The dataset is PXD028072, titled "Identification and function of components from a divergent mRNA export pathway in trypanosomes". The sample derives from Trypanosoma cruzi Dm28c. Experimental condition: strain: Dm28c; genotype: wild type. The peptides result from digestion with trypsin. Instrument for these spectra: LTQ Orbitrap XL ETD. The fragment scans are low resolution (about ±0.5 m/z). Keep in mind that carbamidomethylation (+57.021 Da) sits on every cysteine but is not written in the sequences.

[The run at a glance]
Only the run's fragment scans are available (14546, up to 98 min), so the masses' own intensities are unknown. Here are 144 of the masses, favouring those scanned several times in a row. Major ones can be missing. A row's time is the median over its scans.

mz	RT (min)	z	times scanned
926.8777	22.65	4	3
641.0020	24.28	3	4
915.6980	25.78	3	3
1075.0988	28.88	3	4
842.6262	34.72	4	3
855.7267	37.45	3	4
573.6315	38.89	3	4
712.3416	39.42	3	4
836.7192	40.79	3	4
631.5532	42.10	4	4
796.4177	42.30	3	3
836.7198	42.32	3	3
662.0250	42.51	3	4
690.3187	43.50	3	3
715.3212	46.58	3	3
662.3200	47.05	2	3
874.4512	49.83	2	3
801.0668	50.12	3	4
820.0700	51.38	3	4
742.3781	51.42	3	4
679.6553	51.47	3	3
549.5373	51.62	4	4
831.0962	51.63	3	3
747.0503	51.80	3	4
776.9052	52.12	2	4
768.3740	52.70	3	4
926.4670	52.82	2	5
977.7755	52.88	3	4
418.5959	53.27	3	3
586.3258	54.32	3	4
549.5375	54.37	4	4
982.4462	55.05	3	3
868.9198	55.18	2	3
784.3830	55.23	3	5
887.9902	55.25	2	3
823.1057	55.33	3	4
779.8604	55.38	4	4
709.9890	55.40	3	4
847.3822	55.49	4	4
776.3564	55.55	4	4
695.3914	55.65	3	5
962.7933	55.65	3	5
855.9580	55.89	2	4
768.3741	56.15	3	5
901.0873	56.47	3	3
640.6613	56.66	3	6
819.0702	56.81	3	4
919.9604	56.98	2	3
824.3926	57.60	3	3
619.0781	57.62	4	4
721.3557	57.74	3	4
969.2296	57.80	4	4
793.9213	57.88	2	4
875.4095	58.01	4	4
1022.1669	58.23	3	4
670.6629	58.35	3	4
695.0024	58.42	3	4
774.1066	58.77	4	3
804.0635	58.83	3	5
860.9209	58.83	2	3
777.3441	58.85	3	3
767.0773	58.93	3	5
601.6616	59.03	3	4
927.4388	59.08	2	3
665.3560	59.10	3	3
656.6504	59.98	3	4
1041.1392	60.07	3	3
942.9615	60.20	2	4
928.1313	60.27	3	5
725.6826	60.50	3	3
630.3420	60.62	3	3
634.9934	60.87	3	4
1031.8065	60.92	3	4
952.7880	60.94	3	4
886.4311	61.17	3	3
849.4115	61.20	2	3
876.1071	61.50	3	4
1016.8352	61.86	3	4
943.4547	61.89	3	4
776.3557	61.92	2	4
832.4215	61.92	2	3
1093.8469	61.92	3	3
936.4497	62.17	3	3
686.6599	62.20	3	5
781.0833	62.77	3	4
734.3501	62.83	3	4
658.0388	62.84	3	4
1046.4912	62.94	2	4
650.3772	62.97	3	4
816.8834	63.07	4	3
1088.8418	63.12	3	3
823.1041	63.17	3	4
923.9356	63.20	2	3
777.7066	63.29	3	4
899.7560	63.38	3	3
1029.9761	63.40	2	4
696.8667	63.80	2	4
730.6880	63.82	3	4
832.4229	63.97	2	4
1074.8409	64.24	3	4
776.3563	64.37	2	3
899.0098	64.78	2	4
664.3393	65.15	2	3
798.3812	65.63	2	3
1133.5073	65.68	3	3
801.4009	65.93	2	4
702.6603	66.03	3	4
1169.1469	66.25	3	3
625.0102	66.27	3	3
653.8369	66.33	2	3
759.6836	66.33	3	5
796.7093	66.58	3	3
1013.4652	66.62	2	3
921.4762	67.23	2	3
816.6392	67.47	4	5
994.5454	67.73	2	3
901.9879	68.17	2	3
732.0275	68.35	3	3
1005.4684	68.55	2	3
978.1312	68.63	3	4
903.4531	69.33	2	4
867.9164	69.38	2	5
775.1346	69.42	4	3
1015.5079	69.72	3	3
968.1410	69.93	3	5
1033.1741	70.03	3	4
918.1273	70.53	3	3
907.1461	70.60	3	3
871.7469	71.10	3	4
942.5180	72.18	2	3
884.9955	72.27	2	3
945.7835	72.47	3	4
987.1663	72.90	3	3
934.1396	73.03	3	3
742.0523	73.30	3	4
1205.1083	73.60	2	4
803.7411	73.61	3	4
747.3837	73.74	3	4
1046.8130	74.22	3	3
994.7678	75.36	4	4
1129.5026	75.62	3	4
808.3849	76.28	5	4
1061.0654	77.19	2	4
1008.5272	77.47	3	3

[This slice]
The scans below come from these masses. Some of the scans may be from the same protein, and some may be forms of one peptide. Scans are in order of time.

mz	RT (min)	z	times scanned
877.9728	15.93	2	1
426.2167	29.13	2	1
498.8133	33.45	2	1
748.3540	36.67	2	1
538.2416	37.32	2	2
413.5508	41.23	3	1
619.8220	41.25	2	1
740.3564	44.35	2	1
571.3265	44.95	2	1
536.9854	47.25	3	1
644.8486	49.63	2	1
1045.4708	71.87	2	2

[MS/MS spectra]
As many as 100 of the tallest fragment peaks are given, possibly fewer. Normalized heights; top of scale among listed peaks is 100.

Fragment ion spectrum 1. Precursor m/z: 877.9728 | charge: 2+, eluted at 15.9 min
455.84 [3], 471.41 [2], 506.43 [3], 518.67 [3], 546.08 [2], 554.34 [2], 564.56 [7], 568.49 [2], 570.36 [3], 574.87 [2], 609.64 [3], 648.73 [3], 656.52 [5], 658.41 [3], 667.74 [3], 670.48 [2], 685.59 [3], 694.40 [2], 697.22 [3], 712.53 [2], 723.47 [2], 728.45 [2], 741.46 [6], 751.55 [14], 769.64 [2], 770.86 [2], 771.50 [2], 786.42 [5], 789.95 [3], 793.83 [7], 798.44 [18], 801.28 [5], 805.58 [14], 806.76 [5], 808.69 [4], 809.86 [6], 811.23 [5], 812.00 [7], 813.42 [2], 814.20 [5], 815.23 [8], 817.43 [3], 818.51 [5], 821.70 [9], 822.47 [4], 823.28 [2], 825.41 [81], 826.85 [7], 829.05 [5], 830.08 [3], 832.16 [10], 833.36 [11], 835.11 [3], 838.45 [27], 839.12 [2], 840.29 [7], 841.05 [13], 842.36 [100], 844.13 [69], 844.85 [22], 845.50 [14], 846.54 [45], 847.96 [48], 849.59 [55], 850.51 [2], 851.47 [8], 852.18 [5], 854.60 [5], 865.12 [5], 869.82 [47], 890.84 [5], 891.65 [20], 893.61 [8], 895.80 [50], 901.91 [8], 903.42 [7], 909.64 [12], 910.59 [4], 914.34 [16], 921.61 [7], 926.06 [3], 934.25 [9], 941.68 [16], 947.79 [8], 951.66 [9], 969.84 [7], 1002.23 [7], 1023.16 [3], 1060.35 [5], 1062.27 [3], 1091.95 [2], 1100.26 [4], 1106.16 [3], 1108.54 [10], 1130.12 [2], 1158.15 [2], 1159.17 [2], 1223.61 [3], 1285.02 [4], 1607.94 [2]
Candidate sequences: unknown

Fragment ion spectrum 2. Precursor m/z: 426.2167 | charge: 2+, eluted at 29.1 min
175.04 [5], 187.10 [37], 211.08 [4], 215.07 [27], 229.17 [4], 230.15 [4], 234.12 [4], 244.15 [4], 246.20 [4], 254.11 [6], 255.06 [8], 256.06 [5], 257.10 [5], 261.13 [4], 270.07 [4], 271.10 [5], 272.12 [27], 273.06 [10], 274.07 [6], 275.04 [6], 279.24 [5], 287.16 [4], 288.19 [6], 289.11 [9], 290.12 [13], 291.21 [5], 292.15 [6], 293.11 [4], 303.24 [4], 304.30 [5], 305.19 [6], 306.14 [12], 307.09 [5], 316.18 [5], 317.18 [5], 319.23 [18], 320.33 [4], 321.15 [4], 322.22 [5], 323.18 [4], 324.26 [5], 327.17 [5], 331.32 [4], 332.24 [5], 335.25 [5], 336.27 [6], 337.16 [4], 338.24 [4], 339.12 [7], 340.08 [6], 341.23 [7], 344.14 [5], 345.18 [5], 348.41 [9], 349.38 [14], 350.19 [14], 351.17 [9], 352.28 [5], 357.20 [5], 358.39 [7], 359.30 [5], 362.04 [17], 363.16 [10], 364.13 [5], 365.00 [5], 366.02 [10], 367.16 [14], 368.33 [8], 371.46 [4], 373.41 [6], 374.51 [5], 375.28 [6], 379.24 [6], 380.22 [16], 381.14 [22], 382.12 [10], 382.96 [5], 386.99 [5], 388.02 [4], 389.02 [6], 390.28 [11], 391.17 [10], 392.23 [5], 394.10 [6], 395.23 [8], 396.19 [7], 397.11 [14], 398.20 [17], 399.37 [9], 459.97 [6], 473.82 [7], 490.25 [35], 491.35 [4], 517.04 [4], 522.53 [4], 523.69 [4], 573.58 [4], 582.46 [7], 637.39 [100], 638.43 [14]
Candidate sequences:
1. DVFGATNK: fairly confident
Protein: Hydroxymethylglutaryl-coenzyme A synthase N-terminal domain-containing protein (TCDM_09531, V5B9Q1)
Annotated peaks: y_2 = 261.13; y_5 = 490.25; y_6 = 637.39; y_6^2 = 319.23; b_2 = 215.07; a_2 = 187.10; b_3 or y_3 = 362.04; y_5 M+1 = 491.35; y_6 M+1 = 638.43

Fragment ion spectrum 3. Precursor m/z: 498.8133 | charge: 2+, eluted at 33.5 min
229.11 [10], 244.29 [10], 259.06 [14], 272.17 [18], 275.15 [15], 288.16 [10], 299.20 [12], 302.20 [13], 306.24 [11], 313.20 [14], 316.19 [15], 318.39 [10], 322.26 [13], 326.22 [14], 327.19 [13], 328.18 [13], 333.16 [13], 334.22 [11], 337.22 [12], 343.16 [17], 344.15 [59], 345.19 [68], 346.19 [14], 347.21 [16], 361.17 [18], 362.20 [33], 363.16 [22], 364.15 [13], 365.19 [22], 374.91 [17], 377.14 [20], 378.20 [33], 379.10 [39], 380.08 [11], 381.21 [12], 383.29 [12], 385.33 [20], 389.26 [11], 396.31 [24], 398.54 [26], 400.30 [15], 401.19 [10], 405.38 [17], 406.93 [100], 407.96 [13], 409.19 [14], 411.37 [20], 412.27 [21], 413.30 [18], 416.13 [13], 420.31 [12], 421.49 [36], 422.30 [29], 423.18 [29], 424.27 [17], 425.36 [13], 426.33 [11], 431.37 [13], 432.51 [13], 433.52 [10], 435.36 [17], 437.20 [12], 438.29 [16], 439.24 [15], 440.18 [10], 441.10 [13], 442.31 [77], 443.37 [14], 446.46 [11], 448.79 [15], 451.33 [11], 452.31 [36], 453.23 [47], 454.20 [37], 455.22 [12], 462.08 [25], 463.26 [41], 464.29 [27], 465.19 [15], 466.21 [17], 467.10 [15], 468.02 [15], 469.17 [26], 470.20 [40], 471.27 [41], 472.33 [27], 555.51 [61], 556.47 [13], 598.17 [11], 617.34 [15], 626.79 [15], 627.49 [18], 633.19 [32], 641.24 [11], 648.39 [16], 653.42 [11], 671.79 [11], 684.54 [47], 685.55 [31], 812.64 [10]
Candidate sequences:
1. ALKELGLPR: confident
Protein: Hydroxymethylglutaryl-coenzyme A synthase N-terminal domain-containing protein (TCDM_09531, V5B9Q1)
Annotated peaks: y_3 = 385.33; y_4 = 442.31; y_5 = 555.51; y_6 = 684.54; y_7 = 812.64; y_7^2 = 406.93; y_4 M+1 = 443.37; y_5 M+1 = 556.47

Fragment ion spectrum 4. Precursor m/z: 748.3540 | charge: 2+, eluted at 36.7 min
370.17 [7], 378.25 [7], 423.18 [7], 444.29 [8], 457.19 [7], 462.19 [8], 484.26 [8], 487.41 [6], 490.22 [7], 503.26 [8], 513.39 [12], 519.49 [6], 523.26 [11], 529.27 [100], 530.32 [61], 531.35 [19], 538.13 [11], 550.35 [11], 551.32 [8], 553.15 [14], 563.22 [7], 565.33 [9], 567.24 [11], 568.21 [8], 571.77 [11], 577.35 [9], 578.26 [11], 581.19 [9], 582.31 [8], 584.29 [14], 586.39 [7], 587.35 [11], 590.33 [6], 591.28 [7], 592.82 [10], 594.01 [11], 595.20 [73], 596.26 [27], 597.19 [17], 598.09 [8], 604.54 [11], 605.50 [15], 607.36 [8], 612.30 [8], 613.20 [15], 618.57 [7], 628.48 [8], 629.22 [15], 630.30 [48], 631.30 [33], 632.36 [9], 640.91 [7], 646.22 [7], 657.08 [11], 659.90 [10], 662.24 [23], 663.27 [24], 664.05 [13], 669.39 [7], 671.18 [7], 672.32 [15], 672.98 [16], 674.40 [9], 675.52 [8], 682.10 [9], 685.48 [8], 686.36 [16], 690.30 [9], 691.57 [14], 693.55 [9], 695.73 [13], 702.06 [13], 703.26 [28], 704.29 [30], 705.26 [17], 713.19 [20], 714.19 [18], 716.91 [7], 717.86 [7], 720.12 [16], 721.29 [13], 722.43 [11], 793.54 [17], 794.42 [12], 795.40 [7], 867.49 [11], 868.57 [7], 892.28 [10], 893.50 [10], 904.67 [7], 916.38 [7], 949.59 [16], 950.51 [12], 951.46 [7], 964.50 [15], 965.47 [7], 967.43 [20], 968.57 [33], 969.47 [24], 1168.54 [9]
Candidate sequences:
1. AGISGM[+15.9949]AVYTPPCR: fairly confident
Protein: Hydroxymethylglutaryl-coenzyme A synthase N-terminal domain-containing protein (TCDM_09531, V5B9Q1)
Annotated peaks: y_4 = 529.27; y_5 = 630.30; y_7 = 892.28; y_10^2 = 584.29; b_8 = 703.26; b_10 = 967.43; y_5-H2O = 612.30; b_7-H2O = 586.39

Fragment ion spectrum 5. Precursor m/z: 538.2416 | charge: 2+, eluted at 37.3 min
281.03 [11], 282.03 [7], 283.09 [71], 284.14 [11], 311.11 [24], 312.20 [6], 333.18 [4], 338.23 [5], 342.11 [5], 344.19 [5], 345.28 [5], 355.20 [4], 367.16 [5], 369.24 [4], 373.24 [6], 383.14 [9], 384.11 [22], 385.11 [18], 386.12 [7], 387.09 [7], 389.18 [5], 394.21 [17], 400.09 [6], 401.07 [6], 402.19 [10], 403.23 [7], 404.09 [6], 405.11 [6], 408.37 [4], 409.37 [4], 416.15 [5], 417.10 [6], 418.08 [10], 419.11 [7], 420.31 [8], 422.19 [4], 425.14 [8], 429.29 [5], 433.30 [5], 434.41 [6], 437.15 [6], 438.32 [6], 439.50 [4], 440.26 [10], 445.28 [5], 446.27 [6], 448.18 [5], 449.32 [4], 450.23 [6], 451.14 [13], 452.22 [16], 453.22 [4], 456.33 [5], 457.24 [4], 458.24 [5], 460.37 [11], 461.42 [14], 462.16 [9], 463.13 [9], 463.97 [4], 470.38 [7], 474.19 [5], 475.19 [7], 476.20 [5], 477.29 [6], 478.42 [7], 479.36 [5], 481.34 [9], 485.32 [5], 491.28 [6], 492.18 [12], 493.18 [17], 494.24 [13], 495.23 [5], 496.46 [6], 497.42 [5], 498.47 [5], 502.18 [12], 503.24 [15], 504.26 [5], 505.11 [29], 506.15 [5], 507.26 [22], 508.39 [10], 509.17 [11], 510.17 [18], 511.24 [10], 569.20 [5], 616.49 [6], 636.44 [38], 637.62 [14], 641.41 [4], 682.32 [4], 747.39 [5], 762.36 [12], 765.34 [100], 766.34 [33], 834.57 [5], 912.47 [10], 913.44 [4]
Candidate sequences:
1. YFEELCSK: confident
Protein: Hydroxymethylglutaryl-coenzyme A synthase N-terminal domain-containing protein (TCDM_09531, V5B9Q1)
Annotated peaks: y_3 = 394.21; y_4 = 507.26; y_5 = 636.44; y_6 = 765.34; y_6^2 = 383.14; y_7 = 912.47; b_2 = 311.11; b_3 = 440.26; b_4 = 569.20; b_5 = 682.32; b_3-H2O = 422.19; a_2 = 283.09; y_4 M+1 = 508.39; y_5 M+1 = 637.62; y_6 M+1 = 766.34; y_7 M+1 = 913.44

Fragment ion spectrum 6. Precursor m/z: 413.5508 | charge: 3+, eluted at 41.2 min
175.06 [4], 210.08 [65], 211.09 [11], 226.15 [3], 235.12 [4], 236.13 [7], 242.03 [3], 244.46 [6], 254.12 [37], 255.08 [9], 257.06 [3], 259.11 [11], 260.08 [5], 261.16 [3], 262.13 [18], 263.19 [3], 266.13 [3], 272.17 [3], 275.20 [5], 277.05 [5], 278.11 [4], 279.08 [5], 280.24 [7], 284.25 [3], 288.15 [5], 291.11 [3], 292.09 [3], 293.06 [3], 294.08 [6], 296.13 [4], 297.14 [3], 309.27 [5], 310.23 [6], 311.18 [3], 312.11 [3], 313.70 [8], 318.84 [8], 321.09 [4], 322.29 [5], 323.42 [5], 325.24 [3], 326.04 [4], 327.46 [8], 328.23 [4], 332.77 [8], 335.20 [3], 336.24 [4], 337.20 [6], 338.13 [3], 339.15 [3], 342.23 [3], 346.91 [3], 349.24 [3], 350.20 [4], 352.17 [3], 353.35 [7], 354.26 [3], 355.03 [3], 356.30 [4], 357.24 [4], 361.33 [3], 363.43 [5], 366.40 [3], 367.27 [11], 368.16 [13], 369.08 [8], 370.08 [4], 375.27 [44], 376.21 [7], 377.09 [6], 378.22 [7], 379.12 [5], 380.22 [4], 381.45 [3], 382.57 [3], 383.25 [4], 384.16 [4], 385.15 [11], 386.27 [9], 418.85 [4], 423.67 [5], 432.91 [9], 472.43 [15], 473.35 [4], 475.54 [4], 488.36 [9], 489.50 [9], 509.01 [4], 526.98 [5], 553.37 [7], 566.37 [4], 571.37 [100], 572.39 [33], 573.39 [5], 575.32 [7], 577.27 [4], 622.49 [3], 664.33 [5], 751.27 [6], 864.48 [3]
Candidate sequences:
1. ADKDFSSLLSR: confident
Protein: Hydroxymethylglutaryl-coenzyme A synthase N-terminal domain-containing protein (TCDM_09531, V5B9Q1)
Annotated peaks: y_1 = 175.06; y_2 = 262.13; y_3 = 375.27; y_4 = 488.36; b_5 = 577.27; b_6 = 664.33; b_7 = 751.27; b_8 = 864.48; b_8^2 = 432.91; b_9^2 = 489.50; b_7-H2O^2 = 367.27

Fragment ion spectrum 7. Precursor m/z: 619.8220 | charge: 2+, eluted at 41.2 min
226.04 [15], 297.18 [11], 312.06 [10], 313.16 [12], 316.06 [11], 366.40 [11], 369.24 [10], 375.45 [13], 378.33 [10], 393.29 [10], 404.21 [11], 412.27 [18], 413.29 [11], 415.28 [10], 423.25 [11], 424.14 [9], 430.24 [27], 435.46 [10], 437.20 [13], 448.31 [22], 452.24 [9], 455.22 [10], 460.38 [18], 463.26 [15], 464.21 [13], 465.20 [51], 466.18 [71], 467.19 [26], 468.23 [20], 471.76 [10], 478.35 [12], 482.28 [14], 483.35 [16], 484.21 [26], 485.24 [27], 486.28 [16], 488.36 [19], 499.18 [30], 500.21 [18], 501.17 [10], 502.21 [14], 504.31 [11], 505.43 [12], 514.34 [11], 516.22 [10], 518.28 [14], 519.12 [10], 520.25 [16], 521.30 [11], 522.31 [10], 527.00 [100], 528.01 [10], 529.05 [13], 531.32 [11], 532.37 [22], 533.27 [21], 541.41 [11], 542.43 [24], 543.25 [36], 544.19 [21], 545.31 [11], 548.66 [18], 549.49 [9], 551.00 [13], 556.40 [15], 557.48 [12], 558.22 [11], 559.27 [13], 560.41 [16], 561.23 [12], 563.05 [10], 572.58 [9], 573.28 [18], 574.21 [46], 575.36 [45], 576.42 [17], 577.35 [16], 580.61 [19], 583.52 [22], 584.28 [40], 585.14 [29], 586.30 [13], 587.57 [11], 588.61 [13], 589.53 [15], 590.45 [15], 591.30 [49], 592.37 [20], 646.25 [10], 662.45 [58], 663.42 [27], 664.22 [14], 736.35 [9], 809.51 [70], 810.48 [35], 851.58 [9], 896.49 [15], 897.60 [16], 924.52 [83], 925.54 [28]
Candidate sequences:
1. ADKDFSSLLSR: confident
Protein: Hydroxymethylglutaryl-coenzyme A synthase N-terminal domain-containing protein (TCDM_09531, V5B9Q1)
Annotated peaks: y_4 = 488.36; y_5 = 575.36; y_6 = 662.45; y_7 = 809.51; y_8 = 924.52; y_9^2 = 527.00; y_10^2 = 584.28; b_4 = 430.24; b_3-H2O = 297.18; b_4-H2O = 412.27; b_5-H2O = 559.27; y_5 M+1 = 576.42; y_6 M+1 = 663.42; y_7 M+1 = 810.48; y_8 M+1 = 925.54

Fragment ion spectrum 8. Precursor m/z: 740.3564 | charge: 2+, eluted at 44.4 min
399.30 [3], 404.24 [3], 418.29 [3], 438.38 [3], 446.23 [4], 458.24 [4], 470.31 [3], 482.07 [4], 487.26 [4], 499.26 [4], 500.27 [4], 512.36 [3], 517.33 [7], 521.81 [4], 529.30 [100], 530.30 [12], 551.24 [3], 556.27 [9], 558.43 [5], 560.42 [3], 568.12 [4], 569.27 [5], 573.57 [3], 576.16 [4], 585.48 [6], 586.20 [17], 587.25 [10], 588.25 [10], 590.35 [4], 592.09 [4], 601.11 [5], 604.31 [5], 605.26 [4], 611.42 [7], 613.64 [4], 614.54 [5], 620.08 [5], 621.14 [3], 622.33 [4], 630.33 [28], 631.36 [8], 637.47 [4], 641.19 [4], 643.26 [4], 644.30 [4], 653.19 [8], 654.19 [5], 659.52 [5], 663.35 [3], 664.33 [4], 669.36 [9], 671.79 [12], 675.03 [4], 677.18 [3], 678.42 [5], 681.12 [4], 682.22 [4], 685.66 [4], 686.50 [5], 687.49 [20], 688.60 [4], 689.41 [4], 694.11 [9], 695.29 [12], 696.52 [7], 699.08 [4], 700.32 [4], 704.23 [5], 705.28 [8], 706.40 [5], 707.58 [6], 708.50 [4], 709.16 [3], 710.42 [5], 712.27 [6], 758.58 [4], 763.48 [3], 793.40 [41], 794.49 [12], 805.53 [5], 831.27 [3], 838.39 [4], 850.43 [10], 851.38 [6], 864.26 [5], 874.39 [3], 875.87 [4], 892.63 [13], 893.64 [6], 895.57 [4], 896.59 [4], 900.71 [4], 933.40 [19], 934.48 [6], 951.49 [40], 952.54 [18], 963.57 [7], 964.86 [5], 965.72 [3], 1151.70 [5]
Against scan 4, this peptide measures about 16.00 Da lighter. Shared peaks include that scan's y_4, y_5 and y_7. Shifted by that mass: scan 4's b_8 to 687.49, b_10 to 951.49.
Candidate sequences:
1. AGISGMAVYTPPCR: confident
Protein: Hydroxymethylglutaryl-coenzyme A synthase N-terminal domain-containing protein (TCDM_09531, V5B9Q1)
Annotated peaks: y_4 = 529.30; y_5 = 630.33; y_6 = 793.40; y_7 = 892.63; y_8 = 963.57; b_6 = 517.33; b_8 = 687.49; b_9 = 850.43; b_10 = 951.49; b_6-H2O = 499.26; b_8-H2O = 669.36; b_10-H2O = 933.40; y_4 M+1 = 530.30; y_5 M+1 = 631.36; b_8 M+1 = 688.60; y_6 M+1 = 794.49; b_9 M+1 = 851.38; y_7 M+1 = 893.64; b_10-H2O M+1 = 934.48; b_10 M+1 = 952.54

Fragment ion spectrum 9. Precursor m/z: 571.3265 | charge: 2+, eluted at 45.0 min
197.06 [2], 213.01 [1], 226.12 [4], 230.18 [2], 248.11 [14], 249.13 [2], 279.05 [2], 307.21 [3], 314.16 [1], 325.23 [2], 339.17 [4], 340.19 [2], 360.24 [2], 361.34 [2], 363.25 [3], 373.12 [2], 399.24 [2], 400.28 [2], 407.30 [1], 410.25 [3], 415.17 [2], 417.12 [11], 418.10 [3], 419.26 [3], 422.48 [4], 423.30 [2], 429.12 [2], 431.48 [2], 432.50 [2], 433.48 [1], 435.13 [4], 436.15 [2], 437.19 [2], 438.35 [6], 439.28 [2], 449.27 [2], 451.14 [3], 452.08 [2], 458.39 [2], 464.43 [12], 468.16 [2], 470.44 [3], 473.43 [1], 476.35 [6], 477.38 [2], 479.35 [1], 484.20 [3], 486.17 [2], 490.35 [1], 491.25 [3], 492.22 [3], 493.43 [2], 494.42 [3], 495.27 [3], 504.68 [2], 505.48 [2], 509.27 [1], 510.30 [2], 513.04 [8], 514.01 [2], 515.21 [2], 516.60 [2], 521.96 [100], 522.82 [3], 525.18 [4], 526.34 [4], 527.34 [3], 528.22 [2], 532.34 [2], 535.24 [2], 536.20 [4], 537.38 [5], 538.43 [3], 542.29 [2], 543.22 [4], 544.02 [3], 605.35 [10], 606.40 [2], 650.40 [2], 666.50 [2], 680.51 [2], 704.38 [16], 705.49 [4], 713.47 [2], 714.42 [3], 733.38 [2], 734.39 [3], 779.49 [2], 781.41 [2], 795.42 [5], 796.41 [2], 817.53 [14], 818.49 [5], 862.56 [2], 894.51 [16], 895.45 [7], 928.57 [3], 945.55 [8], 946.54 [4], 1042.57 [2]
Candidate sequences:
1. VPQLVELDTK: confident
Protein: Hydroxymethylglutaryl-coenzyme A synthase N-terminal domain-containing protein (TCDM_09531, V5B9Q1)
Annotated peaks: y_2 = 248.11; y_3 = 363.25; y_4 = 476.35; y_5 = 605.35; y_6 = 704.38; y_7 = 817.53; y_8 = 945.55; y_9^2 = 521.96; b_3 = 325.23; b_4 = 438.35; b_5 = 537.38; b_6 = 666.50; b_8 = 894.51; y_2-H2O = 230.18; y_8-NH3 = 928.57; y_8-H2O^2 = 464.43; b_3-H2O = 307.21; a_4 = 410.25; b_4 M+1 = 439.28; y_4 M+1 = 477.38; y_5 M+1 = 606.40; y_6 M+1 = 705.49; y_7 M+1 = 818.49; b_8 M+1 = 895.45; y_8 M+1 = 946.54

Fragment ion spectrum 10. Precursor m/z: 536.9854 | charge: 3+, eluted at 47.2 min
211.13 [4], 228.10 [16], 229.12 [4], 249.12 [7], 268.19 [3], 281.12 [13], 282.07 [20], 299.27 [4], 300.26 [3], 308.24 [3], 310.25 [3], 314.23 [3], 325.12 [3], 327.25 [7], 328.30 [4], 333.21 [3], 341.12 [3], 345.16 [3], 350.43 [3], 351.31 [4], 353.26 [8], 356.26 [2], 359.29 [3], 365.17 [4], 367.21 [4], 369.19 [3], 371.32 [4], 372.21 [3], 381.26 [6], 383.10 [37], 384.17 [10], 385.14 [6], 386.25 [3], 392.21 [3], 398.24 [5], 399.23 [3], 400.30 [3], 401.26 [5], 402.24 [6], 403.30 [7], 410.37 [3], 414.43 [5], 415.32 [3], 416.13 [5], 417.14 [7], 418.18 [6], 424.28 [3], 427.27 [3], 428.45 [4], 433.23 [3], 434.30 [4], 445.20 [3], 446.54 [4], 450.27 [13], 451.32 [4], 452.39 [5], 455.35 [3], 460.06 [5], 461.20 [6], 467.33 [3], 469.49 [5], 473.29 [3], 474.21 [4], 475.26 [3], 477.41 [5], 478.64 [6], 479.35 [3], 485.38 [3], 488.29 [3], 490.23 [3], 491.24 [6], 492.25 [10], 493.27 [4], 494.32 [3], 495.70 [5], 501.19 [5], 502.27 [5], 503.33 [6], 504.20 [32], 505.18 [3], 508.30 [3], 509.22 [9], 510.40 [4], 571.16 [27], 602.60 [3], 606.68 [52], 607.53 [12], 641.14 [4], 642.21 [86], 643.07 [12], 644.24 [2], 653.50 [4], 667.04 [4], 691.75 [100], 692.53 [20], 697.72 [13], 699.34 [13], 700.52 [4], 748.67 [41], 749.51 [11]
Candidate sequences:
1. INVAAALEKPVNLTR: confident
Protein: Hydroxymethylglutaryl-coenzyme A synthase N-terminal domain-containing protein (TCDM_09531, V5B9Q1)
Annotated peaks: y_4 = 503.33; y_6 = 699.34; y_10^2 = 571.16; y_11^2 = 606.68; y_12^2 = 642.21; y_13^2 = 691.75; y_14^2 = 748.67; b_2 = 228.10; b_4 = 398.24; b_10^2 = 504.20; y_6 M+1 = 700.52

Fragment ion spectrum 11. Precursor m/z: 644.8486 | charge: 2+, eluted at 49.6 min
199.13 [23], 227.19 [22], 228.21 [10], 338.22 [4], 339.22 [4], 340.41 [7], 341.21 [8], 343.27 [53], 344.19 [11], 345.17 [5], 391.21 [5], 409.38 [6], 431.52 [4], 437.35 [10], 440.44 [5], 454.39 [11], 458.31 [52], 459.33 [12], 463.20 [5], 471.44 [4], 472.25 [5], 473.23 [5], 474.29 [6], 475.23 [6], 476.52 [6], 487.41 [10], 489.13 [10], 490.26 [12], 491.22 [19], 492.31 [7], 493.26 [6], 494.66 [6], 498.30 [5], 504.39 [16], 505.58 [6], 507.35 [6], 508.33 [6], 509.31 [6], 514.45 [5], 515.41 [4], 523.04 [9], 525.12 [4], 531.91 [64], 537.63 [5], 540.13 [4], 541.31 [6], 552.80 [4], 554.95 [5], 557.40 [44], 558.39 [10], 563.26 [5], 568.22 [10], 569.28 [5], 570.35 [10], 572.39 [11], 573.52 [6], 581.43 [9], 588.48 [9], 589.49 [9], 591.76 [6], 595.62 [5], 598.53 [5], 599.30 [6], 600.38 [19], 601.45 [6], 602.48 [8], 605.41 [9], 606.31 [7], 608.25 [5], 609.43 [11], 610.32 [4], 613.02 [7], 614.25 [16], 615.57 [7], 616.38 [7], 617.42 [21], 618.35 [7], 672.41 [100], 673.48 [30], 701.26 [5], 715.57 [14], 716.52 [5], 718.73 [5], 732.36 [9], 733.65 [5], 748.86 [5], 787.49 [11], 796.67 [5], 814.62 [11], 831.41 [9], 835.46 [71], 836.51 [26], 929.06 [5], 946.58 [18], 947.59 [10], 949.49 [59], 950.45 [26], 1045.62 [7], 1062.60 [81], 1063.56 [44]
Candidate sequences:
1. LILNYDVDPAR: confident
Protein: Hydroxymethylglutaryl-coenzyme A synthase N-terminal domain-containing protein (TCDM_09531, V5B9Q1)
Annotated peaks: y_3 = 343.27; y_4 = 458.31; y_5 = 557.40; y_6 = 672.41; y_7 = 835.46; y_8 = 949.49; y_9 = 1062.60; y_9^2 = 531.91; y_10^2 = 588.48; b_2 = 227.19; b_3 = 340.41; b_4 = 454.39; b_5 = 617.42; b_6 = 732.36; b_7 = 831.41; b_8 = 946.58; y_9-NH3 = 1045.62; b_4-NH3 = 437.35; b_5-NH3 = 600.38; y_4 M+1 = 459.33; y_5 M+1 = 558.39; b_5-NH3 M+1 = 601.45; b_5 M+1 = 618.35; y_6 M+1 = 673.48; y_7 M+1 = 836.51; b_8 M+1 = 947.59; y_8 M+1 = 950.45; y_9 M+1 = 1063.56

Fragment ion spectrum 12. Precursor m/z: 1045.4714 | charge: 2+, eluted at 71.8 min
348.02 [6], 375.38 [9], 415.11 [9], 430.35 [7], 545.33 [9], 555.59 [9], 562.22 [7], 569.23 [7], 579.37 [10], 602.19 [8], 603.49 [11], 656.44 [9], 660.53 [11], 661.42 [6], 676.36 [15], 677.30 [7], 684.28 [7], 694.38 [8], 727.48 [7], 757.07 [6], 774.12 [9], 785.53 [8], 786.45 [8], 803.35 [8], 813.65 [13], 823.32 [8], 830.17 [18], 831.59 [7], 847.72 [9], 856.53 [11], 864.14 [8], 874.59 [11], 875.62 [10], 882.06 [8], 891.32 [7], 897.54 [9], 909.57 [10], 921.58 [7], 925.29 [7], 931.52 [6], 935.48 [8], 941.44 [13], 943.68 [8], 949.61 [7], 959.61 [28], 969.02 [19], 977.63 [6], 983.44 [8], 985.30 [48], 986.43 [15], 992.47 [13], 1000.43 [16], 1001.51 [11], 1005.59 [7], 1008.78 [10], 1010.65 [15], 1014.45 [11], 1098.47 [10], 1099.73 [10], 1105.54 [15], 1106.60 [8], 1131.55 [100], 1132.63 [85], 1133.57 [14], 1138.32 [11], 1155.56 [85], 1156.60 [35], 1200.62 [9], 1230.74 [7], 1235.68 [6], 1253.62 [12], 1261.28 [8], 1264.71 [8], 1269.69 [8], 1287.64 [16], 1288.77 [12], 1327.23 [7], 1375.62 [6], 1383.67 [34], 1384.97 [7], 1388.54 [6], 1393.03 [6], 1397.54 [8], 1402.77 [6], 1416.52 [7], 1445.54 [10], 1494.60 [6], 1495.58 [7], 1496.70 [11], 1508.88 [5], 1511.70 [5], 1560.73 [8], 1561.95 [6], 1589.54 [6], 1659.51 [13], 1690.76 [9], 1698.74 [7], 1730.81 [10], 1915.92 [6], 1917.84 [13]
Candidate sequences:
1. NDMAFQDIGIEYYQFVH: confident
Protein: Hydroxymethylglutaryl-coenzyme A synthase N-terminal domain-containing protein (TCDM_09531, V5B9Q1)
Annotated peaks: y_7 = 985.30; y_8 = 1098.47; y_9 = 1155.56; y_11 = 1383.67; y_12 = 1511.70; y_13^2 = 830.17; b_5 = 579.37; b_8 = 935.48; b_9 = 992.47; b_10 = 1105.54; b_12 = 1397.54; b_13 = 1560.73; y_5-NH3 = 676.36; y_12-NH3 = 1494.60; b_4-NH3 = 415.11; b_5-NH3 = 562.22; b_16-NH3 = 1917.84; y_6 or y_14-H2O^2 = 856.53; y_5-NH3 M+1 = 677.30; y_7 M+1 = 986.43; b_10 M+1 = 1106.60; y_9 M+1 = 1156.60

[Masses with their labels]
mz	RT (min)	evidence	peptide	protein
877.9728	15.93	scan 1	no label	-
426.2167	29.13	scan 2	DVFGATNK	Hydroxymethylglutaryl-coenzyme A synthase N-terminal domain-containing protein (V5B9Q1)
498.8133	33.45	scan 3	ALKELGLPR	Hydroxymethylglutaryl-coenzyme A synthase N-terminal domain-containing protein (V5B9Q1)
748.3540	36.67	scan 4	AGISGM[+15.9949]AVYTPPCR	Hydroxymethylglutaryl-coenzyme A synthase N-terminal domain-containing protein (V5B9Q1)
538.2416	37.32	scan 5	YFEELCSK	Hydroxymethylglutaryl-coenzyme A synthase N-terminal domain-containing protein (V5B9Q1)
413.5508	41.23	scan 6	ADKDFSSLLSR	Hydroxymethylglutaryl-coenzyme A synthase N-terminal domain-containing protein (V5B9Q1)
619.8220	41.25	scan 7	ADKDFSSLLSR	Hydroxymethylglutaryl-coenzyme A synthase N-terminal domain-containing protein (V5B9Q1)
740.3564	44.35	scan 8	AGISGMAVYTPPCR	Hydroxymethylglutaryl-coenzyme A synthase N-terminal domain-containing protein (V5B9Q1)
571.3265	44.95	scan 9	VPQLVELDTK	Hydroxymethylglutaryl-coenzyme A synthase N-terminal domain-containing protein (V5B9Q1)
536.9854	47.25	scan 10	INVAAALEKPVNLTR	Hydroxymethylglutaryl-coenzyme A synthase N-terminal domain-containing protein (V5B9Q1)
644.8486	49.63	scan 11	LILNYDVDPAR	Hydroxymethylglutaryl-coenzyme A synthase N-terminal domain-containing protein (V5B9Q1)
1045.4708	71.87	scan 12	NDMAFQDIGIEYYQFVH	Hydroxymethylglutaryl-coenzyme A synthase N-terminal domain-containing protein (V5B9Q1)

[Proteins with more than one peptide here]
- Scans 2, 3, 4, 5, 6, 7, 8, 9, 10, 11 and 12: 9 peptides of Hydroxymethylglutaryl-coenzyme A synthase N-terminal domain-containing protein (TCDM_09531, V5B9Q1). These scans cover residues 9-22, 67-77, 105-113, 183-192, 303-310, 340-347, 354-364, 436-450 and 483-499 of its 499 residues.